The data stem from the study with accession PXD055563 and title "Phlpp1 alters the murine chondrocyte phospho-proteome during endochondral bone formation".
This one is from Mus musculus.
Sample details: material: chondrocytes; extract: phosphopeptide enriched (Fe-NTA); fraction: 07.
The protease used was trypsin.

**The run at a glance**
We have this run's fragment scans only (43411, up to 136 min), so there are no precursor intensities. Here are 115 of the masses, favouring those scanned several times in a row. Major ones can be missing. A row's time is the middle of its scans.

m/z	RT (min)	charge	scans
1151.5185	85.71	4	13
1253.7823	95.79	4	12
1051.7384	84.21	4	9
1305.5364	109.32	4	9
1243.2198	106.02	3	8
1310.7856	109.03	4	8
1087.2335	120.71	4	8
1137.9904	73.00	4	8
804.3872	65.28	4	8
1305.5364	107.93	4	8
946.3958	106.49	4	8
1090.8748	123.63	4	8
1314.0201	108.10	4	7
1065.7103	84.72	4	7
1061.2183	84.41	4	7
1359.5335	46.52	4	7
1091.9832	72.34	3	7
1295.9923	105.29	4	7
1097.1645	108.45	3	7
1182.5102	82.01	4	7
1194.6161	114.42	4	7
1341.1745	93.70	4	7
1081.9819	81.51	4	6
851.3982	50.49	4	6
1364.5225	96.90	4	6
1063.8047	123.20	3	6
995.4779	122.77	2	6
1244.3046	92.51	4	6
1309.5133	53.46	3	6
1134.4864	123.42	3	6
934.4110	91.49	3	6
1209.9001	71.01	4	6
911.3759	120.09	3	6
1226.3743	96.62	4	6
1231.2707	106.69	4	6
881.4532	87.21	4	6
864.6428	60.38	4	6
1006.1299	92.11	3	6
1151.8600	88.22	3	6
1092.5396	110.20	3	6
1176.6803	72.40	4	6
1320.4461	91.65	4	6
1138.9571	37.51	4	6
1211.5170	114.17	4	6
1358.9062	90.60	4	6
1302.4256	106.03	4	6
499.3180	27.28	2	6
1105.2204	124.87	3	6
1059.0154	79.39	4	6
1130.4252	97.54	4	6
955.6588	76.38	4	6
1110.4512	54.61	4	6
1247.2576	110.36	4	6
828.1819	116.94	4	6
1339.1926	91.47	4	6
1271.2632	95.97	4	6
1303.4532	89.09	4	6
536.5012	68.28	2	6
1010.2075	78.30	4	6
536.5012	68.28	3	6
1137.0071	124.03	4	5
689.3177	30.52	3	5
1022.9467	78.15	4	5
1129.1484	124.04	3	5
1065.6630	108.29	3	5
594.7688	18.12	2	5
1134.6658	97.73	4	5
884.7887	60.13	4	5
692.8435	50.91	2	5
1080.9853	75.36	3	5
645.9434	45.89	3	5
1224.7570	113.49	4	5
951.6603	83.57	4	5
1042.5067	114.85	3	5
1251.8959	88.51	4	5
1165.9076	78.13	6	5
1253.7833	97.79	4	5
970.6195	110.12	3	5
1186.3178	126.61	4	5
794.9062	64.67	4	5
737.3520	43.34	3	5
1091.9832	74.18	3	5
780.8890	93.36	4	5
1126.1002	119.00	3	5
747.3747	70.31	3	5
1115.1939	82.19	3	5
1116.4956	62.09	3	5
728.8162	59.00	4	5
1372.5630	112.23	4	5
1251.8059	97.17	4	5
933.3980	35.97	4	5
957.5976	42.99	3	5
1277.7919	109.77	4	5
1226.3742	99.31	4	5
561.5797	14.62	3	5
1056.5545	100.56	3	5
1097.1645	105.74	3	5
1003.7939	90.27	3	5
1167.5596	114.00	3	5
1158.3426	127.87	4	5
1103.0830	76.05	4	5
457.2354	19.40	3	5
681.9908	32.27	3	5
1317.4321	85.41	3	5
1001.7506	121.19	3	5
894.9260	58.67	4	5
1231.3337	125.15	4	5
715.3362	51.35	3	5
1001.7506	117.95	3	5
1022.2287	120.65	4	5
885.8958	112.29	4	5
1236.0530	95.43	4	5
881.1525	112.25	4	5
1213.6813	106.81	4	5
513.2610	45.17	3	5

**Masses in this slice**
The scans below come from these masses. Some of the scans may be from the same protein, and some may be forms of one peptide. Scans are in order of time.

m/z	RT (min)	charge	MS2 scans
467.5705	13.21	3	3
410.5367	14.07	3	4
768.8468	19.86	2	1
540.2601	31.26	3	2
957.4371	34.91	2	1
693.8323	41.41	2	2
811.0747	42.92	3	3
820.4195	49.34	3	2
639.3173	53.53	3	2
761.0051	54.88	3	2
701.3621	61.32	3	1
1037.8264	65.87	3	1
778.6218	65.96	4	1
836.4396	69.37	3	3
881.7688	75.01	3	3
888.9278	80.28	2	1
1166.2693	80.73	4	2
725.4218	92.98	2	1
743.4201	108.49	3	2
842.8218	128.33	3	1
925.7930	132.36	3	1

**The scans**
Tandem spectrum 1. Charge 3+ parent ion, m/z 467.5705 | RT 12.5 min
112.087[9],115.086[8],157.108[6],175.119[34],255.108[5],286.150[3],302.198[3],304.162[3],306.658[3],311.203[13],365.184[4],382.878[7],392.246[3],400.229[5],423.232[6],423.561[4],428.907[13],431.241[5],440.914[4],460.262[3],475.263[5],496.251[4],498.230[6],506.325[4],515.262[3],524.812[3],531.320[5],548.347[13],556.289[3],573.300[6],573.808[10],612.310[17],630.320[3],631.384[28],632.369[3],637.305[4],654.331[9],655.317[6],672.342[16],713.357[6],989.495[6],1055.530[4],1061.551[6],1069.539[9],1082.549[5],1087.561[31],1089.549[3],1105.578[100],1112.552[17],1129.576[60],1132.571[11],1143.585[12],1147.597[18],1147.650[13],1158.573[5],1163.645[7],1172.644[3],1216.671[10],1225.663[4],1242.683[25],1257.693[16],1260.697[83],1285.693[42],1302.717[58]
Best hit: [TMTpro]-SRT[Phospho]PERDR (prob. 0.90)
Interpreted peaks: 112.087: imm R-NH3; 157.108: y1-H2O; 175.119: y1; 365.184: b3(2+); 392.246: b1; 531.320: b2-NH3; 548.347: b2; 631.384: b3-H3PO4; 654.331: y5-H2O; 655.317: y5-NH3; 672.342: y5

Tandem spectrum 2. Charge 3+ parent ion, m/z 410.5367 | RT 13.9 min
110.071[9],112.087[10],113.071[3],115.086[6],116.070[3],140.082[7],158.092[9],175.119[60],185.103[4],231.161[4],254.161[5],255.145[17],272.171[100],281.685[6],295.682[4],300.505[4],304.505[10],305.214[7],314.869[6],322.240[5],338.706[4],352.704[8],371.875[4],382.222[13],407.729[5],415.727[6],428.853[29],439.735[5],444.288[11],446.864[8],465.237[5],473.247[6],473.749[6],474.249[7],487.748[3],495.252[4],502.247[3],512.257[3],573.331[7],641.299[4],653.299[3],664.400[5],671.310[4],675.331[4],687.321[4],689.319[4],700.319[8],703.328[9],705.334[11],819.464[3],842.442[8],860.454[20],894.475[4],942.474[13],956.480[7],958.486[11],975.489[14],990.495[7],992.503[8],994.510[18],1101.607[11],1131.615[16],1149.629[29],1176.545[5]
Best hit: [TMTpro]-RENSS[Phospho]PR (prob. 0.75)
Interpreted peaks: 112.087: imm R-NH3; 158.092: y1-NH3; 175.119: y1; 231.161: b1(2+); 254.161: y2-H2O; 255.145: y2-NH3; 272.171: y2; 295.682: b2(2+); 305.214: intact tag; 352.704: b3(2+); 573.331: b2-NH3; 671.310: y6-H3PO4; 860.454: b5-H3PO4

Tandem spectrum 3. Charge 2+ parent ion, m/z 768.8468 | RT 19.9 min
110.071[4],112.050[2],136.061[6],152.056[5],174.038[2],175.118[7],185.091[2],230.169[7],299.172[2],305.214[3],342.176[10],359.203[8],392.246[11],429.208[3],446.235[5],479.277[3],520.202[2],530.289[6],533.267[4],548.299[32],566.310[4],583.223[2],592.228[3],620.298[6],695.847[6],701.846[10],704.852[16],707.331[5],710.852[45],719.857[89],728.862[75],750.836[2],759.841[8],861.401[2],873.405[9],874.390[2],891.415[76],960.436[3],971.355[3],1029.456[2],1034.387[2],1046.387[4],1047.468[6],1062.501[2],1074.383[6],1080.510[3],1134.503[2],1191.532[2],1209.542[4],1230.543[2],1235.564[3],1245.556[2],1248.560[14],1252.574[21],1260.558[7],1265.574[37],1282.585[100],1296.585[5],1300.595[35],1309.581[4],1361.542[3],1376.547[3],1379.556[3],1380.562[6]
Best hit: [TMTpro]-SSS[Phospho]PSSSSSPSR (prob. 0.98)
Interpreted peaks: 175.118: y1; 305.214: intact tag; 342.176: y3-NH3; 359.203: y3; 392.246: b1; 429.208: y4-NH3; 446.235: y4; 479.277: b2; 533.267: y5; 548.299: b3-H3PO4; 620.298: y6; 707.331: y7; 719.857: parent-H3PO4(2+); 759.841: parent-H2O(2+); 873.405: y9-H2O; 874.390: y9-NH3; 891.415: y9; 960.436: y10-H3PO4; 1047.468: y11-H3PO4; 1080.510: b9-H3PO4

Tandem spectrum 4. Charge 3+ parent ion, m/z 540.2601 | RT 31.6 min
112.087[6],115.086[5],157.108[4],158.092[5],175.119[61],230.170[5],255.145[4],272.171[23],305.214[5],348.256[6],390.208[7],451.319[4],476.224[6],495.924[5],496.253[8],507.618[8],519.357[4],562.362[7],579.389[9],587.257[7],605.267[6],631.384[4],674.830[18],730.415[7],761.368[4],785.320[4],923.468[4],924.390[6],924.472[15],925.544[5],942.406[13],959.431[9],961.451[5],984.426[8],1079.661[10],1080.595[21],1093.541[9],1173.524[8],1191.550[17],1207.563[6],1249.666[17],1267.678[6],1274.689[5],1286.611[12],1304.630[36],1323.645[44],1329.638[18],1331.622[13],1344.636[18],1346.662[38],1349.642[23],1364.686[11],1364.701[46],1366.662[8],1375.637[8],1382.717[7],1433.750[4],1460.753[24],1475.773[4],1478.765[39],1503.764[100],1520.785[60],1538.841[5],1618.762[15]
Best hit: [TMTpro]-TRS[Phospho]EREWDR (prob. 0.95)
Interpreted peaks: 112.087: imm R-NH3; 157.108: y1-H2O; 158.092: y1-NH3; 175.119: y1; 305.214: intact tag; 476.224: y3; 562.362: b2; 587.257: y4-H2O; 605.267: y4; 631.384: b3-H3PO4; 761.368: y5; 959.431: y7-H3PO4; 1618.762: parent

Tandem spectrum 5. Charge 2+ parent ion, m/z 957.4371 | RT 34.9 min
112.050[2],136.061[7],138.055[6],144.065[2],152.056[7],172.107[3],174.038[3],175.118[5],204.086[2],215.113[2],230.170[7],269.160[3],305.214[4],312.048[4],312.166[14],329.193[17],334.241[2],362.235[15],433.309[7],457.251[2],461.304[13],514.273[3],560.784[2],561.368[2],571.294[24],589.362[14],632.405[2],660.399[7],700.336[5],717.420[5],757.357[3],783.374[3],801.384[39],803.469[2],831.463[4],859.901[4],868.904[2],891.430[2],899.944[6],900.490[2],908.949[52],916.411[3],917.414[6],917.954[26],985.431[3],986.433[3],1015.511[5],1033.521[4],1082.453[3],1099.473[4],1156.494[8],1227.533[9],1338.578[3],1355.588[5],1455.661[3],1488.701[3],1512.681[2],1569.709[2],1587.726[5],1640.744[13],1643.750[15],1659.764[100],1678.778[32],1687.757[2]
Best hit: [TMTpro]-GVQAGNS[Phospho]DTEGGQPGR (prob. 0.98)
Interpreted peaks: 175.118: y1; 215.113: y2-NH3; 305.214: intact tag; 312.166: y3-NH3; 329.193: y3; 334.241: a1; 362.235: b1; 433.309: a2; 457.251: y4; 461.304: b2; 514.273: y5; 561.368: a3; 571.294: y6; 589.362: b3; 632.405: a4; 660.399: b4; 700.336: y7; 717.420: b5; 783.374: y8-H2O; 801.384: y8; 803.469: a6; 831.463: b6; 900.490: b7-H3PO4; 916.411: y9; 985.431: y10-H3PO4; 986.433: y10-H3PO4 M+1; 1015.511: b8-H3PO4; 1099.473: y11-H3PO4; 1156.494: y12-H3PO4; 1227.533: y13-H3PO4; 1355.588: y14-H3PO4

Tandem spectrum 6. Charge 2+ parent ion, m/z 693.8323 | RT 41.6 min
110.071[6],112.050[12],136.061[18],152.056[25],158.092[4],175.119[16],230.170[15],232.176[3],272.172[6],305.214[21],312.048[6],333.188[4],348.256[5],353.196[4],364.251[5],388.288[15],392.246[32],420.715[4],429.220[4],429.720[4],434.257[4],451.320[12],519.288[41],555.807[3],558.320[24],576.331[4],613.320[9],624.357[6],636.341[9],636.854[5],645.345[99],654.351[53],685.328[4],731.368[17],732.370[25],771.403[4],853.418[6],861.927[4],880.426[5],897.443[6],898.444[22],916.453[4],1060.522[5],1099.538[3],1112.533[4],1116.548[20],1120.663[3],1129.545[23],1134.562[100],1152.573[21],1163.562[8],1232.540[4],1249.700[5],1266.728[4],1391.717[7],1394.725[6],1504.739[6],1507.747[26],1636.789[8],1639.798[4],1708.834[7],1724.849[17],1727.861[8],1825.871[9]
Best hit: [TMTpro]-SPS[Phospho]PDSVASR (prob. 0.75)
Interpreted peaks: 158.092: y1-NH3; 175.119: y1; 305.214: intact tag; 333.188: y3; 364.251: a1; 392.246: b1; 519.288: y5; 558.320: b3-H3PO4; 731.368: y7; 897.443: y9-H3PO4

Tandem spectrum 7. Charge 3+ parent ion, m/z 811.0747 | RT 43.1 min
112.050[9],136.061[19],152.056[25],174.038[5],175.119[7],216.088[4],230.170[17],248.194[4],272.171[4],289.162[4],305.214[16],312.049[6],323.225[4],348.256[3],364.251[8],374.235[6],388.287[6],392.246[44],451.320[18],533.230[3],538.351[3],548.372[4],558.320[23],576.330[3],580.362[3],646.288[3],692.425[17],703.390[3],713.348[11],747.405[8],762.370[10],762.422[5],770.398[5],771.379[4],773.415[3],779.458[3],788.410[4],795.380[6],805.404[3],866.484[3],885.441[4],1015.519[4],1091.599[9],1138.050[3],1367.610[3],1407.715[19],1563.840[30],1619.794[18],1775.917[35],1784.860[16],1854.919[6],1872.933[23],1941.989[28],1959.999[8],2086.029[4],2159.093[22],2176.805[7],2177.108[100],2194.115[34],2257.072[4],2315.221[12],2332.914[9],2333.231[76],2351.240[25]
Best hit: [TMTpro]-SPSPDS[Phospho]AASRPQSSPGSK[TMTpro] (prob. 0.95)
Interpreted peaks: 305.214: intact tag; 364.251: a1; 392.246: b1; 451.320: y1; 538.351: y2; 558.320: b3-H2O; 576.330: b3; 692.425: y4; 703.390: y11(2+); 770.398: b5-H2O; 773.415: y13-H3PO4(2+); 779.458: y5; 788.410: b5; 805.404: parent-NH3(3+); 866.484: y6; 1091.599: y8; 1941.989: y17-H3PO4

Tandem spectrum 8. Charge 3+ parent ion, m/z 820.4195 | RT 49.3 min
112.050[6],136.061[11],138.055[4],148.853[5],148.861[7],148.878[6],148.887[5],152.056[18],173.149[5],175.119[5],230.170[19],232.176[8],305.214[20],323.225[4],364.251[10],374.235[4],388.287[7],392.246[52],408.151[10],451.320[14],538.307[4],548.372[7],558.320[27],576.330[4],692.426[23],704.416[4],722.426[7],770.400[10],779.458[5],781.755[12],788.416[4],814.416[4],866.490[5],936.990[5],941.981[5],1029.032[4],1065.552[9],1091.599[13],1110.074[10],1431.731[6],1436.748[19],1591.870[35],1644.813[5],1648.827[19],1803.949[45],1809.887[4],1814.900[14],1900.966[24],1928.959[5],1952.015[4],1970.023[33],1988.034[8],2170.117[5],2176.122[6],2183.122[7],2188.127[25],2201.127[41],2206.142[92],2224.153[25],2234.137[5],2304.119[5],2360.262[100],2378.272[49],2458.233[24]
Best hit: [TMTpro]-SPSPDS[Phospho]VASRPQSSPGSK[TMTpro] (prob. 0.85) or [TMTpro]-SPSPDSVAS[Phospho]RPQSSPGSK[TMTpro] (prob. 0.05)
Interpreted peaks for the leading candidate: 305.214: intact tag; 364.251: a1; 392.246: b1; 451.320: y1; 558.320: b3-H2O; 576.330: b3; 692.426: y4; 770.400: b5-H2O; 779.458: y5; 788.416: b5; 814.416: parent-H2O(3+); 866.490: y6; 936.990: y16-H3PO4(2+); 1091.599: y8; 1970.023: y17-H3PO4

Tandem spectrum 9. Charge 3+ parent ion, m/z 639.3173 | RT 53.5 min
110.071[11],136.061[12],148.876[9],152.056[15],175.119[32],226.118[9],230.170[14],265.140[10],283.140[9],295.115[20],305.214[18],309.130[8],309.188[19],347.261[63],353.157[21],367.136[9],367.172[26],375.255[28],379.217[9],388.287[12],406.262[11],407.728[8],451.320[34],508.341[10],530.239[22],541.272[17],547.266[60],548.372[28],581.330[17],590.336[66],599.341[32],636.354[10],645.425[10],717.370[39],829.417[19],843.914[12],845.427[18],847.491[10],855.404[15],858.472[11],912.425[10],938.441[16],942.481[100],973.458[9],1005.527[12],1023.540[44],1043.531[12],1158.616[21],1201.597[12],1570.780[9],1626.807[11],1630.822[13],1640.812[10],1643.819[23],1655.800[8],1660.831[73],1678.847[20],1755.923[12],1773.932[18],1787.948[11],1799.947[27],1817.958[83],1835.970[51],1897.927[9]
Best hit: [TMTpro]-RSS[Phospho]GTTPQGLPGSMR (prob. 0.70) or [TMTpro]-RS[Phospho]SGTTPQGLPGSMR (prob. 0.30)
Interpreted peaks for the leading candidate: 175.119: y1; 283.140: PQG internal; 305.214: intact tag; 309.188: b3-H3PO4(2+); 530.239: y5-NH3; 547.266: y5; 636.354: b10-H3PO4(2+); 717.370: y7; 845.427: y8; 855.404: b5-H2O; 942.481: y9; 1043.531: y10; 1158.616: b9-H3PO4; 1201.597: y12

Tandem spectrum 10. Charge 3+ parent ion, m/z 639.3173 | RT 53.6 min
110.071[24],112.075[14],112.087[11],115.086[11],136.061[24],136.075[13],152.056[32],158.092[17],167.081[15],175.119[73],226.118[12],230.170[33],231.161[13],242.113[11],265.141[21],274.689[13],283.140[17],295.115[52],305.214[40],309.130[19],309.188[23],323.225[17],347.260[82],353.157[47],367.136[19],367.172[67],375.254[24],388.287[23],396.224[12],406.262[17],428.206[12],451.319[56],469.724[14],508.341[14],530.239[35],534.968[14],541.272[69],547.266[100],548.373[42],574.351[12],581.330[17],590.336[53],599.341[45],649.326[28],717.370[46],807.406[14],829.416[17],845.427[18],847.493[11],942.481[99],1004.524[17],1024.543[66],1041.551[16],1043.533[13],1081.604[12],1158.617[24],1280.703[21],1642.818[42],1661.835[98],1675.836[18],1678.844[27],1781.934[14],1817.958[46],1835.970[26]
Best hit: [TMTpro]-RSS[Phospho]GTTPQGLPGSMR (prob. 0.60) or [TMTpro]-RS[Phospho]SGTTPQGLPGSMR (prob. 0.25) or [TMTpro]-RSSGT[Phospho]TPQGLPGSMR (prob. 0.05) or [TMTpro]-RSSGTT[Phospho]PQGLPGSMR (prob. 0.05)
Interpreted peaks for the leading candidate: 112.087: imm R-NH3; 158.092: y1-NH3; 175.119: y1; 231.161: b1(2+); 242.113: PGS internal; 283.140: PQG internal; 305.214: intact tag; 309.188: b3-H3PO4(2+); 396.224: PQGL internal; 428.206: b5-H2O(2+); 530.239: y5-NH3; 547.266: y5; 717.370: y7; 845.427: y8; 942.481: y9; 1043.533: y10; 1158.617: b9-H3PO4

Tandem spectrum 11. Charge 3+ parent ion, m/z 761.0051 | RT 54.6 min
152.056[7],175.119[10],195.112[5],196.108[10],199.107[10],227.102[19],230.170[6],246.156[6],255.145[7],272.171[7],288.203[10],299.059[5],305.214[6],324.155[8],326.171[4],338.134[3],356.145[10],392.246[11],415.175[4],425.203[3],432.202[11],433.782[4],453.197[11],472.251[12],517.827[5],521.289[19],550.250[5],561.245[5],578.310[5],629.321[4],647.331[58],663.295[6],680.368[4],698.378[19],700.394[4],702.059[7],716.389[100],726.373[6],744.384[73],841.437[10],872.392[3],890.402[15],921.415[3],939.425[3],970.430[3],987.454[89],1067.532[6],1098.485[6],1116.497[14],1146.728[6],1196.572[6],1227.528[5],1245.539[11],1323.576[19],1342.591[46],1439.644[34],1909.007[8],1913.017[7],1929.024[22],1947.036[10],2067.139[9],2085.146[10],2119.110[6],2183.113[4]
Best hit: [TMTpro]-SEGS[Phospho]PPPEEPEVTEC[Carbamidomethyl]PR (prob. 0.99)
Interpreted peaks: 175.119: y1; 195.112: PP internal; 199.107: PE-CO internal; 227.102: PE internal; 255.145: y2-NH3; 272.171: y2; 305.214: intact tag; 324.155: PPE internal; 326.171: PEV internal; 338.134: PEE-H2O internal; 356.145: PEE internal; 392.246: b1; 415.175: y3-NH3; 432.202: y3; 453.197: PPEE internal; 521.289: b2; 550.250: PPPEE internal; 561.245: y4; 578.310: b3; 647.331: b4-H3PO4; 744.384: b5-H3PO4; 841.437: b6-H3PO4; 872.392: y7-H2O; 890.402: y7; 970.430: y8-NH3; 987.454: y8; 1067.532: b8-H3PO4; 1098.485: y9-H2O; 1116.497: y9; 1196.572: b9-H3PO4; 1227.528: y10-H2O; 1245.539: y10; 1342.591: y11; 1439.644: y12

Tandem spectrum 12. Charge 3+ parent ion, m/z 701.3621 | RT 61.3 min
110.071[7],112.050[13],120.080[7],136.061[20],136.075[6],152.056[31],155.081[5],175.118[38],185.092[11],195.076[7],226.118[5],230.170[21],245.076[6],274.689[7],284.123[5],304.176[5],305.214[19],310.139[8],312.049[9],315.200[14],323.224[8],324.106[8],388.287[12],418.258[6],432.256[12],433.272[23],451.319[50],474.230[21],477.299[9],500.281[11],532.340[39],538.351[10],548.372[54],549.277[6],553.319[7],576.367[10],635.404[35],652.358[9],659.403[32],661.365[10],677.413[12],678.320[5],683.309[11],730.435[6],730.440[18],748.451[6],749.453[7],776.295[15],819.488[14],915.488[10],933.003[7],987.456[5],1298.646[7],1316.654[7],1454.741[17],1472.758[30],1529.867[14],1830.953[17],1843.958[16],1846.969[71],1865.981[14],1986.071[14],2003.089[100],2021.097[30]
Best hit: [TMTpro]-QVPPHIELSRS[Phospho]PSDR (prob. 0.75) or [TMTpro]-QVPPHIELS[Phospho]RSPSDR (prob. 0.10)
Interpreted peaks for the leading candidate: 110.071: imm H; 175.118: y1; 305.214: intact tag; 432.256: b5(2+); 433.272: b1; 474.230: y4; 532.340: b2; 553.319: b7(2+); 915.488: b14-H3PO4(2+); 1472.758: y13-H3PO4

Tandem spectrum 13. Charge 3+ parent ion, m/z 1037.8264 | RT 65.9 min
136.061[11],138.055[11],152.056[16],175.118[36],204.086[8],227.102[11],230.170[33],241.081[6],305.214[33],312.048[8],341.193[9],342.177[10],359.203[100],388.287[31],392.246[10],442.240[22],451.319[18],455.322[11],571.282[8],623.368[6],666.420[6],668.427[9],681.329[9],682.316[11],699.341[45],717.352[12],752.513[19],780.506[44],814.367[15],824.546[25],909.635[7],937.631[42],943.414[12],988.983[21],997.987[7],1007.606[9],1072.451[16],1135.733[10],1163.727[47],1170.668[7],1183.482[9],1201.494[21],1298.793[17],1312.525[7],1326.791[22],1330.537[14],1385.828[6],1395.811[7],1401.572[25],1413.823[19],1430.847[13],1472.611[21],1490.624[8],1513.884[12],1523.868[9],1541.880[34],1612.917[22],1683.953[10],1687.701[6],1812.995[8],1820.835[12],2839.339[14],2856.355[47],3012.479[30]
Best hit: [TMTpro]-SK[TMTpro]LPEYSQAAEEEEDQET[Phospho]PSR (prob. 0.99)
Interpreted peaks: 175.118: y1; 227.102: PE internal; 305.214: intact tag; 341.193: y3-H2O; 342.177: y3-NH3; 359.203: y3; 392.246: b1; 442.240: y4-H3PO4; 571.282: y5-H3PO4; 699.341: y6-H3PO4; 814.367: y7-H3PO4; 824.546: b2; 909.635: a3; 937.631: b3; 943.414: y8-H3PO4; 1072.451: y9-H3PO4; 1135.733: a5; 1163.727: b5; 1201.494: y10-H3PO4; 1298.793: a6; 1326.791: b6; 1330.537: y11-H3PO4; 1385.828: a7; 1395.811: b7-H2O; 1401.572: y12-H3PO4; 1413.823: b7; 1472.611: y13-H3PO4; 1513.884: a8; 1523.868: b8-H2O; 1541.880: b8; 1612.917: b9; 1683.953: b10; 1687.701: y15-H3PO4; 1812.995: b11

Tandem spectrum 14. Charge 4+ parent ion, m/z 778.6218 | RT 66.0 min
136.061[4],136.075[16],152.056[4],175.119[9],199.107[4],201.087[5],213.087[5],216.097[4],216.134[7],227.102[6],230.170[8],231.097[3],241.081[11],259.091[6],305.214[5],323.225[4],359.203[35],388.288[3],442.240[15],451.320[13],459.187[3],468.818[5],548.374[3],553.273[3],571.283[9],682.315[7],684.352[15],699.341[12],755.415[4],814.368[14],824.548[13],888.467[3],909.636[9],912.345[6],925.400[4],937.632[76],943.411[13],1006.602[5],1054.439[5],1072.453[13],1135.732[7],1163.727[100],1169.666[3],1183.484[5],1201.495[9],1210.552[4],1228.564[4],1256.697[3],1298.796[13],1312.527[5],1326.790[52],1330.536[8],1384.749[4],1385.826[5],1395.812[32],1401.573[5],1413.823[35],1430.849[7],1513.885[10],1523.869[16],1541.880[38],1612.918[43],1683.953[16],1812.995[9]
The same neutral mass as scan 13, in a different charge state and at about the same time. Shared peaks include scan 13's b6, b7, b8, b9, b10, b11, y1 and y3.
Best hit: [TMTpro]-SK[TMTpro]LPEYSQAAEEEEDQET[Phospho]PSR (prob. 0.98)
Interpreted peaks: 136.075: imm Y; 175.119: y1; 199.107: PE-CO internal; 201.087: AE internal; 216.097: SQ internal; 227.102: PE internal; 231.097: EE-CO internal; 241.081: EE-H2O internal; 259.091: EE internal; 305.214: intact tag; 359.203: y3; 442.240: y4-H3PO4; 571.283: y5-H3PO4; 699.341: y6-H3PO4; 814.368: y7-H3PO4; 824.548: b2; 909.636: a3; 912.345: y7; 937.632: b3; 943.411: y8-H3PO4; 1072.453: y9-H3PO4; 1135.732: a5; 1163.727: b5; 1201.495: y10-H3PO4; 1298.796: a6; 1326.790: b6; 1330.536: y11-H3PO4; 1385.826: a7; 1395.812: b7-H2O; 1401.573: y12-H3PO4; 1413.823: b7; 1513.885: a8; 1523.869: b8-H2O; 1541.880: b8; 1612.918: b9; 1683.953: b10; 1812.995: b11

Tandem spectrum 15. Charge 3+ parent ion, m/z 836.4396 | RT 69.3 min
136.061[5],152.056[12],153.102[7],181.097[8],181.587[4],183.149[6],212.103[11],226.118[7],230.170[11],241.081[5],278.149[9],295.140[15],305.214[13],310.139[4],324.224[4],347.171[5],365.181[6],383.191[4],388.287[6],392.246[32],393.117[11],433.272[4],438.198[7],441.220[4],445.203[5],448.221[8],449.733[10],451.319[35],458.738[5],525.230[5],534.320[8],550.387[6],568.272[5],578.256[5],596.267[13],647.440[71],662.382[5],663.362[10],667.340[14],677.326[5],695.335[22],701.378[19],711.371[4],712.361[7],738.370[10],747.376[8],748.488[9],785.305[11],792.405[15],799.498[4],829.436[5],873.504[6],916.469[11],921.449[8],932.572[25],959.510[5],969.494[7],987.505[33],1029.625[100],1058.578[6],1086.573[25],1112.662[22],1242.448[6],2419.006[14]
Best hit: [TMTpro]-SPPDQSAVPNT[Phospho]PPSTPVK[TMTpro] (prob. 0.99)
Interpreted peaks: 212.103: PN internal; 305.214: intact tag; 310.139: PPD internal; 324.224: y3(2+); 383.191: PPST internal; 392.246: b1; 393.117: PNT[Phospho] internal; 438.198: PPDQ internal; 451.319: y1; 525.230: PPDQS internal; 550.387: y2; 596.267: PPDQSA internal; 647.440: y3; 662.382: y10-H3PO4(2+); 701.378: b4; 711.371: y10(2+); 748.488: y4; 829.436: b5; 916.469: b6; 932.572: y6; 959.510: a7; 969.494: b7-H2O; 987.505: b7; 1029.625: y7; 1058.578: a8; 1086.573: b8; 1112.662: y8-H3PO4

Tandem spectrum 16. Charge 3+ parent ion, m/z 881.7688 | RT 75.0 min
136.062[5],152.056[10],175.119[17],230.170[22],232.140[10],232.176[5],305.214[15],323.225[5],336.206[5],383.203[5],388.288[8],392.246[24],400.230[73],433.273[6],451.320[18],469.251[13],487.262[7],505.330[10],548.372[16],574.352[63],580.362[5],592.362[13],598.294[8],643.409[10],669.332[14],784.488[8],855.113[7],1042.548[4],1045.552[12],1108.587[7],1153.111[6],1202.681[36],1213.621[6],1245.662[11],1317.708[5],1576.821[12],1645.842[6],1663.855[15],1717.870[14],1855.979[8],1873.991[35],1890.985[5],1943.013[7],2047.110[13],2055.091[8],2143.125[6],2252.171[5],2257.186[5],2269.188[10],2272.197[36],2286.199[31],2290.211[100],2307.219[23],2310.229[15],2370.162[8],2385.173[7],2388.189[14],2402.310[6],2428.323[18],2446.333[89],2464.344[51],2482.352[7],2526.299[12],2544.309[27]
Best hit: [TMTpro]-SLS[Phospho]PLSGTTDTK[TMTpro]AES[Phospho]PAGR (prob. 0.98)
Interpreted peaks: 175.119: y1; 232.140: y2; 305.214: intact tag; 383.203: y4-NH3; 392.246: b1; 400.230: y4; 469.251: y5-H3PO4; 505.330: b2; 574.352: b3-H3PO4; 598.294: y6-H3PO4; 669.332: y7-H3PO4; 784.488: b5-H3PO4; 1202.681: y9-H3PO4; 1245.662: b10-H3PO4; 1317.708: y10-H3PO4; 1576.821: y13-H3PO4; 1663.855: y14-H3PO4; 1873.991: y16-H3PO4

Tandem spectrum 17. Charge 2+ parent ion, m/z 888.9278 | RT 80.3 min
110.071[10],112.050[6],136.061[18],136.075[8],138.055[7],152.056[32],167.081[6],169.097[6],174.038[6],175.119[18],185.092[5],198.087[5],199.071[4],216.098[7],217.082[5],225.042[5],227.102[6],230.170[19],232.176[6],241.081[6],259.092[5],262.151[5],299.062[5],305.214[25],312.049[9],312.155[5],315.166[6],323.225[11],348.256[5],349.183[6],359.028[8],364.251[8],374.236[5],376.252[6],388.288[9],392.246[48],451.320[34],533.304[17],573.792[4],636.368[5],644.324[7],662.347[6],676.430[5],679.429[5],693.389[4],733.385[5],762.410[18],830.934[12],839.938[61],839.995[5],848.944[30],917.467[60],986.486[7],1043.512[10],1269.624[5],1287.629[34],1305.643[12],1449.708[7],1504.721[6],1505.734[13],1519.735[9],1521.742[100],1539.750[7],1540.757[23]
Best hit: [TMTpro]-SPFGS[Phospho]PSAEALSSR (prob. 0.99)
Interpreted peaks: 175.119: y1; 262.151: y2; 305.214: intact tag; 349.183: y3; 364.251: a1; 392.246: b1; 533.304: y5; 636.368: b3; 662.347: y6; 693.389: b4; 733.385: y7; 762.410: b5-H3PO4; 839.938: parent-H3PO4(2+); 917.467: y9; 986.486: y10-H3PO4; 1043.512: y11-H3PO4; 1287.629: y13-H3PO4

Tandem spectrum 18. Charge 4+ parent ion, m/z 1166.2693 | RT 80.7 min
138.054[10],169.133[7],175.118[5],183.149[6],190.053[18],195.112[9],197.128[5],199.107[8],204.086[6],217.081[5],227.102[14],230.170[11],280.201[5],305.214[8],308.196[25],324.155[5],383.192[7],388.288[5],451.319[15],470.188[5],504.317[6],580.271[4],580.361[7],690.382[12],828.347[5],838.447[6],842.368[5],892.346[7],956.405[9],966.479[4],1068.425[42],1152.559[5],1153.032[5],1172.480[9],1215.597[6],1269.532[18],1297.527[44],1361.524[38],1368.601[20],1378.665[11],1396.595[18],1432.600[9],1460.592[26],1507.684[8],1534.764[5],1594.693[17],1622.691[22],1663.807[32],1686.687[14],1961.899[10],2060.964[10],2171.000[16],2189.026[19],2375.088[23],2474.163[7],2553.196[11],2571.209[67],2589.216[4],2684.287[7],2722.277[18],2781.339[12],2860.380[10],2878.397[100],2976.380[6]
Best hit: [Acetyl]-M[Oxidation]DTSENRPENEVPEPPLPVADQVS[Phospho]NDERPEGGAEEEEK[TMTpro] (prob. 0.99)
Interpreted peaks: 169.133: VP-CO internal; 190.053: b1; 195.112: PP internal; 197.128: VP internal; 199.107: PE-CO internal; 217.081: DT internal; 227.102: PE internal; 305.214: intact tag; 308.196: PPL internal; 324.155: PEP internal; 383.192: PVAD internal; 451.319: y1; 470.188: PENE internal; 504.317: PPLPV internal; 580.361: y2; 828.347: b7-CH4SO; 838.447: y4; 892.346: b7; 1152.559: y8; 1297.527: b11-CH4SO; 1361.524: b11; 1378.665: y10; 1396.595: b12-CH4SO; 1432.600: a12; 1460.592: b12; 1534.764: y11; 1622.691: b14-CH4SO; 1663.807: y12; 1686.687: b14; 1961.899: y15-H3PO4; 2060.964: y16-H3PO4; 2189.026: y17-H3PO4; 2375.088: y19-H3PO4; 2474.163: y20-H3PO4; 2571.209: y21-H3PO4; 2684.287: y22-H3PO4; 2781.339: y23-H3PO4; 2878.397: y24-H3PO4; 2976.380: y24

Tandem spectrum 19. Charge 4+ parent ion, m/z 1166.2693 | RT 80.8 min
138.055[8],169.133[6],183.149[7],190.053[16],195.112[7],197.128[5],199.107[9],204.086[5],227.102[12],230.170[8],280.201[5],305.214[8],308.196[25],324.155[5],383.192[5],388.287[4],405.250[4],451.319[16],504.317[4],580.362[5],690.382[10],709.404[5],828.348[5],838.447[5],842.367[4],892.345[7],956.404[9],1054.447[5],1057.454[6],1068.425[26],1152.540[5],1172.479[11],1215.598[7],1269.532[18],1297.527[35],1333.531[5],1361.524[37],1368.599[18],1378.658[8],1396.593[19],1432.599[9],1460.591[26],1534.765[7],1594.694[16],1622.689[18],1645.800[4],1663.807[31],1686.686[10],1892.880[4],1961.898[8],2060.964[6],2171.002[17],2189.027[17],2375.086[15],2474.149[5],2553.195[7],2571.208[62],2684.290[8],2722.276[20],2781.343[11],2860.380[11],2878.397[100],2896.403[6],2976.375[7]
Same precursor as scan 18 and at about the same time. Recurring here: scan 18's b14, y1, y2, y4, y10, y11, y12 and y24.
Best hit: [Acetyl]-M[Oxidation]DTSENRPENEVPEPPLPVADQVS[Phospho]NDERPEGGAEEEEK[TMTpro] (prob. 0.99)
Interpreted peaks: 169.133: VP-CO internal; 190.053: b1; 195.112: PP internal; 197.128: VP internal; 199.107: PE-CO internal; 227.102: PE internal; 305.214: intact tag; 308.196: PPL internal; 324.155: PEP internal; 383.192: PVAD internal; 405.250: PPLP internal; 451.319: y1; 504.317: PPLPV internal; 580.362: y2; 709.404: y3; 828.348: b7-CH4SO; 838.447: y4; 892.345: b7; 1054.447: b9-CH4SO; 1297.527: b11-CH4SO; 1333.531: a11; 1361.524: b11; 1378.658: y10; 1396.593: b12-CH4SO; 1432.599: a12; 1460.591: b12; 1534.765: y11; 1622.689: b14-CH4SO; 1645.800: y12-H2O; 1663.807: y12; 1686.686: b14; 1892.880: y14; 1961.898: y15-H3PO4; 2060.964: y16-H3PO4; 2189.027: y17-H3PO4; 2375.086: y19-H3PO4; 2474.149: y20-H3PO4; 2571.208: y21-H3PO4; 2684.290: y22-H3PO4; 2781.343: y23-H3PO4; 2878.397: y24-H3PO4; 2976.375: y24

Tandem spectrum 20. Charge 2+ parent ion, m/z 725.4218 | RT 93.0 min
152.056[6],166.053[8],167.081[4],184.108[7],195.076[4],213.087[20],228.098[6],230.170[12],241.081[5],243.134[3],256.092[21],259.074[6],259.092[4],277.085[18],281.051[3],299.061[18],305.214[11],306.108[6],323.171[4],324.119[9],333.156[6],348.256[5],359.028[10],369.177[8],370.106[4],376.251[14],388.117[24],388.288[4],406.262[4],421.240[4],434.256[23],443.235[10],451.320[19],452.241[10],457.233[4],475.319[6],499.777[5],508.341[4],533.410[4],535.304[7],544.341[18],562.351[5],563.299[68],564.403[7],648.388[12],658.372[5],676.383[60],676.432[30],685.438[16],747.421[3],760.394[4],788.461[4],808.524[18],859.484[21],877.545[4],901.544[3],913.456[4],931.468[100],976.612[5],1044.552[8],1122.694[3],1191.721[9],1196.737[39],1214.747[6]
Best hit: [TMTpro]-AVS[Phospho]PFLK[TMTpro] (prob. 0.99)
Interpreted peaks: 305.214: intact tag; 348.256: a1; 376.251: b1; 451.320: y1; 475.319: b2; 544.341: b3-H3PO4; 564.403: y2; 676.432: parent-H3PO4(2+); 788.461: b5-H3PO4; 808.524: y4; 877.545: y5-H3PO4; 901.544: b6-H3PO4; 976.612: y6-H3PO4

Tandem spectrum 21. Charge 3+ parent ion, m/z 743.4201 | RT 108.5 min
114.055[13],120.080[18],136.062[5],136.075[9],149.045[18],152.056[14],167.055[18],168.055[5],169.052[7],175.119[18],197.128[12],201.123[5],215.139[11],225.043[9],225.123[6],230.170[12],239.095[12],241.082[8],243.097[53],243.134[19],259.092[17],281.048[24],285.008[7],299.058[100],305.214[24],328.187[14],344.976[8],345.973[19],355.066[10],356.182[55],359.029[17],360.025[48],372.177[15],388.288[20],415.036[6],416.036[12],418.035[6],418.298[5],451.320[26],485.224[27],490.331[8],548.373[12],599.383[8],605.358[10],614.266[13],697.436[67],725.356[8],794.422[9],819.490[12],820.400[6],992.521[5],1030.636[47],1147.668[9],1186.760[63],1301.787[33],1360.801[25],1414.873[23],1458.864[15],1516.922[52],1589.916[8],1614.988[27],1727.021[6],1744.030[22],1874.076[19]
Best hit: [Acetyl]-AELEEVTLDGK[TMTpro]PLQALR (prob. 0.99)
Interpreted peaks: 114.055: b1; 175.119: y1; 243.097: b2; 305.214: intact tag; 328.187: a3; 356.182: b3; 372.177: ELE internal; 485.224: b4; 605.358: DGK[TMTpro] internal; 614.266: b5; 697.436: y6; 1186.760: y8; 1301.787: y9; 1414.873: y10; 1614.988: y12; 1744.030: y13

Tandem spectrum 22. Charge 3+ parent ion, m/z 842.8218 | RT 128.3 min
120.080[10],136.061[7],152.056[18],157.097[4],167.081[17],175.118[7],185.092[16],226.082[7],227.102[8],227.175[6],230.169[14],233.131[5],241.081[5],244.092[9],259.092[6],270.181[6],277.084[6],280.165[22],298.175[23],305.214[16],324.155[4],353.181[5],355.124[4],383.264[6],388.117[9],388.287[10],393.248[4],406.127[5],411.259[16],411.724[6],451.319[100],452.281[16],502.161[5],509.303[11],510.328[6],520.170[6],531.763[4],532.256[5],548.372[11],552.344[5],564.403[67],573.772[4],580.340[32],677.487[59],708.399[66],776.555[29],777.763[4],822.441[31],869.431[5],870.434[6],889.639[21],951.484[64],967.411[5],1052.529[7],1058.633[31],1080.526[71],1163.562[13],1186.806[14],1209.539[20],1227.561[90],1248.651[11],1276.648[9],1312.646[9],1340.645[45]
Best hit: [TMTpro]-FGAQNEEM[Oxidation]LPSILVLLK[TMTpro] (prob. 0.99)
Interpreted peaks: 120.080: imm F; 157.097: PS-CO internal; 167.081: PS-H2O internal; 185.092: PS internal; 226.082: NE-H2O internal; 227.175: IL internal; 241.081: EE-H2O internal; 244.092: NE internal; 259.092: EE internal; 277.084: EM[Oxidation] internal; 280.165: LPS-H2O internal; 298.175: LPS internal; 305.214: intact tag; 388.117: EEM[Oxidation]-H2O internal; 406.127: EEM[Oxidation] internal; 411.259: LPSI internal; 451.319: y1; 452.281: b1; 509.303: b2; 510.328: PSILV internal; 520.170: NEEM[Oxidation] internal; 552.344: a3; 564.403: y2; 580.340: b3; 677.487: y3; 708.399: b4; 776.555: y4; 822.441: b5; 889.639: y5; 951.484: b6; 1052.529: a7; 1080.526: b7; 1163.562: b8-CH4SO; 1186.806: y8; 1227.561: b8; 1276.648: b9-CH4SO; 1312.646: a9; 1340.645: b9

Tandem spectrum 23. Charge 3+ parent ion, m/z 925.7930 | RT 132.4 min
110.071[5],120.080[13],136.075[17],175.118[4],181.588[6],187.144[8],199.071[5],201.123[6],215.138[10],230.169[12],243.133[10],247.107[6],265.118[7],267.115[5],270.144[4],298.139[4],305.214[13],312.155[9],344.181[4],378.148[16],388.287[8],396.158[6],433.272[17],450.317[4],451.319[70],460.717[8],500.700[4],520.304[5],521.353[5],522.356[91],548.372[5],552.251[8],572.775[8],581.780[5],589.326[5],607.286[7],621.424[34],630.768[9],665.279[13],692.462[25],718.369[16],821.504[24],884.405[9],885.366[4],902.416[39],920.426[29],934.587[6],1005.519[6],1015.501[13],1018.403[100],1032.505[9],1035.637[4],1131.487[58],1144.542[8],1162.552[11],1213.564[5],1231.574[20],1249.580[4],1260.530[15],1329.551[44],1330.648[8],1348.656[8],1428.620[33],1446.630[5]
Best hit: [TMTpro]-QSS[Phospho]ESDIESVMYTIEAVAK[TMTpro] (prob. 0.90) or [TMTpro]-QSSES[Phospho]DIESVMYTIEAVAK[TMTpro] (prob. 0.05)
Interpreted peaks for the leading candidate: 136.075: imm Y; 187.144: TI-CO internal; 215.138: TI internal; 243.133: IE internal; 247.107: YT-H2O internal; 265.118: YT internal; 305.214: intact tag; 344.181: TIE internal; 378.148: MYT-H2O internal; 396.158: MYT internal; 433.272: b1; 451.319: y1; 520.304: b2; 522.356: y2; 589.326: b3-H3PO4; 621.424: y3; 692.462: y4; 718.369: b4-H3PO4; 821.504: y5; 885.366: b5-H2O; 920.426: b6-H3PO4; 934.587: y6; 1018.403: b6; 1035.637: y7; 1131.487: b7; 1162.552: b8-H3PO4; 1249.580: b9-H3PO4; 1260.530: b8; 1329.551: b9-H2O; 1348.656: b10-H3PO4; 1428.620: b10-H2O; 1446.630: b10

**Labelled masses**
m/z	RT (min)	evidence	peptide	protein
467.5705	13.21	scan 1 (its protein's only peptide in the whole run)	[TMTpro]-SRT[Phospho]PERDR	Ddx23 (rests on one peptide)
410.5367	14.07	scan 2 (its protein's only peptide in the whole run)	[TMTpro]-RENSS[Phospho]PR (uncertain)	Dlc1, if the peptide is right (rests on one peptide)
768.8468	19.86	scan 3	[TMTpro]-SSS[Phospho]PSSSSSPSR	Acin1
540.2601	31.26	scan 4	[TMTpro]-TRS[Phospho]EREWDR	Acin1
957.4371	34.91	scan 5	[TMTpro]-GVQAGNS[Phospho]DTEGGQPGR	Acin1
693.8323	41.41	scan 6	[TMTpro]-SPS[Phospho]PDSVASR (uncertain)	Acin1, if the peptide is right
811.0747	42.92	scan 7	[TMTpro]-SPSPDS[Phospho]AASRPQSSPGSK[TMTpro]	a variant or close relative of Acin1
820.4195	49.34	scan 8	[TMTpro]-SPSPDS[Phospho]VASRPQSSPGSK[TMTpro] (site uncertain)	Acin1
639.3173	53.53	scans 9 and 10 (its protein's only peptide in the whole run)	[TMTpro]-RSS[Phospho]GTTPQGLPGSMR (site uncertain)	Gtse1 (rests on one peptide)
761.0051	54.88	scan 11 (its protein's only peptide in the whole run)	[TMTpro]-SEGS[Phospho]PPPEEPEVTEC[Carbamidomethyl]PR	Sipa1l2 (rests on one peptide)
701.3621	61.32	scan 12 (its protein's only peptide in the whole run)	[TMTpro]-QVPPHIELSRS[Phospho]PSDR (site uncertain)	Pakap (rests on one peptide)
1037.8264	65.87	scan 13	[TMTpro]-SK[TMTpro]LPEYSQAAEEEEDQET[Phospho]PSR	a variant or close relative of Acin1
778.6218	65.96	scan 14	[TMTpro]-SK[TMTpro]LPEYSQAAEEEEDQET[Phospho]PSR	a variant or close relative of Acin1
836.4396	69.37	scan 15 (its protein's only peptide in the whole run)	[TMTpro]-SPPDQSAVPNT[Phospho]PPSTPVK[TMTpro]	Add1 (rests on one peptide)
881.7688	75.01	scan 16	[TMTpro]-SLS[Phospho]PLSGTTDTK[TMTpro]AES[Phospho]PAGR	Acin1
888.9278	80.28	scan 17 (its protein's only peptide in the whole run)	[TMTpro]-SPFGS[Phospho]PSAEALSSR	Garem1 (rests on one peptide)
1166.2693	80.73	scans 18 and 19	[Acetyl]-M[Oxidation]DTSENRPENEVPEPPLPVADQVS[Phospho]NDERPEGGAEEEEK[TMTpro]	Acin1
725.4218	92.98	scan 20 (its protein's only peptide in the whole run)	[TMTpro]-AVS[Phospho]PFLK[TMTpro]	Arid5a (rests on one peptide)
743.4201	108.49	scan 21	[Acetyl]-AELEEVTLDGK[TMTpro]PLQALR	Acin1
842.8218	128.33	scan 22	[TMTpro]-FGAQNEEM[Oxidation]LPSILVLLK[TMTpro]	Copg1
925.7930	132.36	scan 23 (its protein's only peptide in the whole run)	[TMTpro]-QSS[Phospho]ESDIESVMYTIEAVAK[TMTpro] (site uncertain)	Bbx (rests on one peptide)

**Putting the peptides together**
- Scans 3, 4, 5, 7, 8, 13, 14, 16, 18, 19 and 21: 9 peptides of Apoptotic chromatin condensation inducer in the nucleus (Acin1, Q9JIX8) or of its close relatives. Scan 6 may belong here too.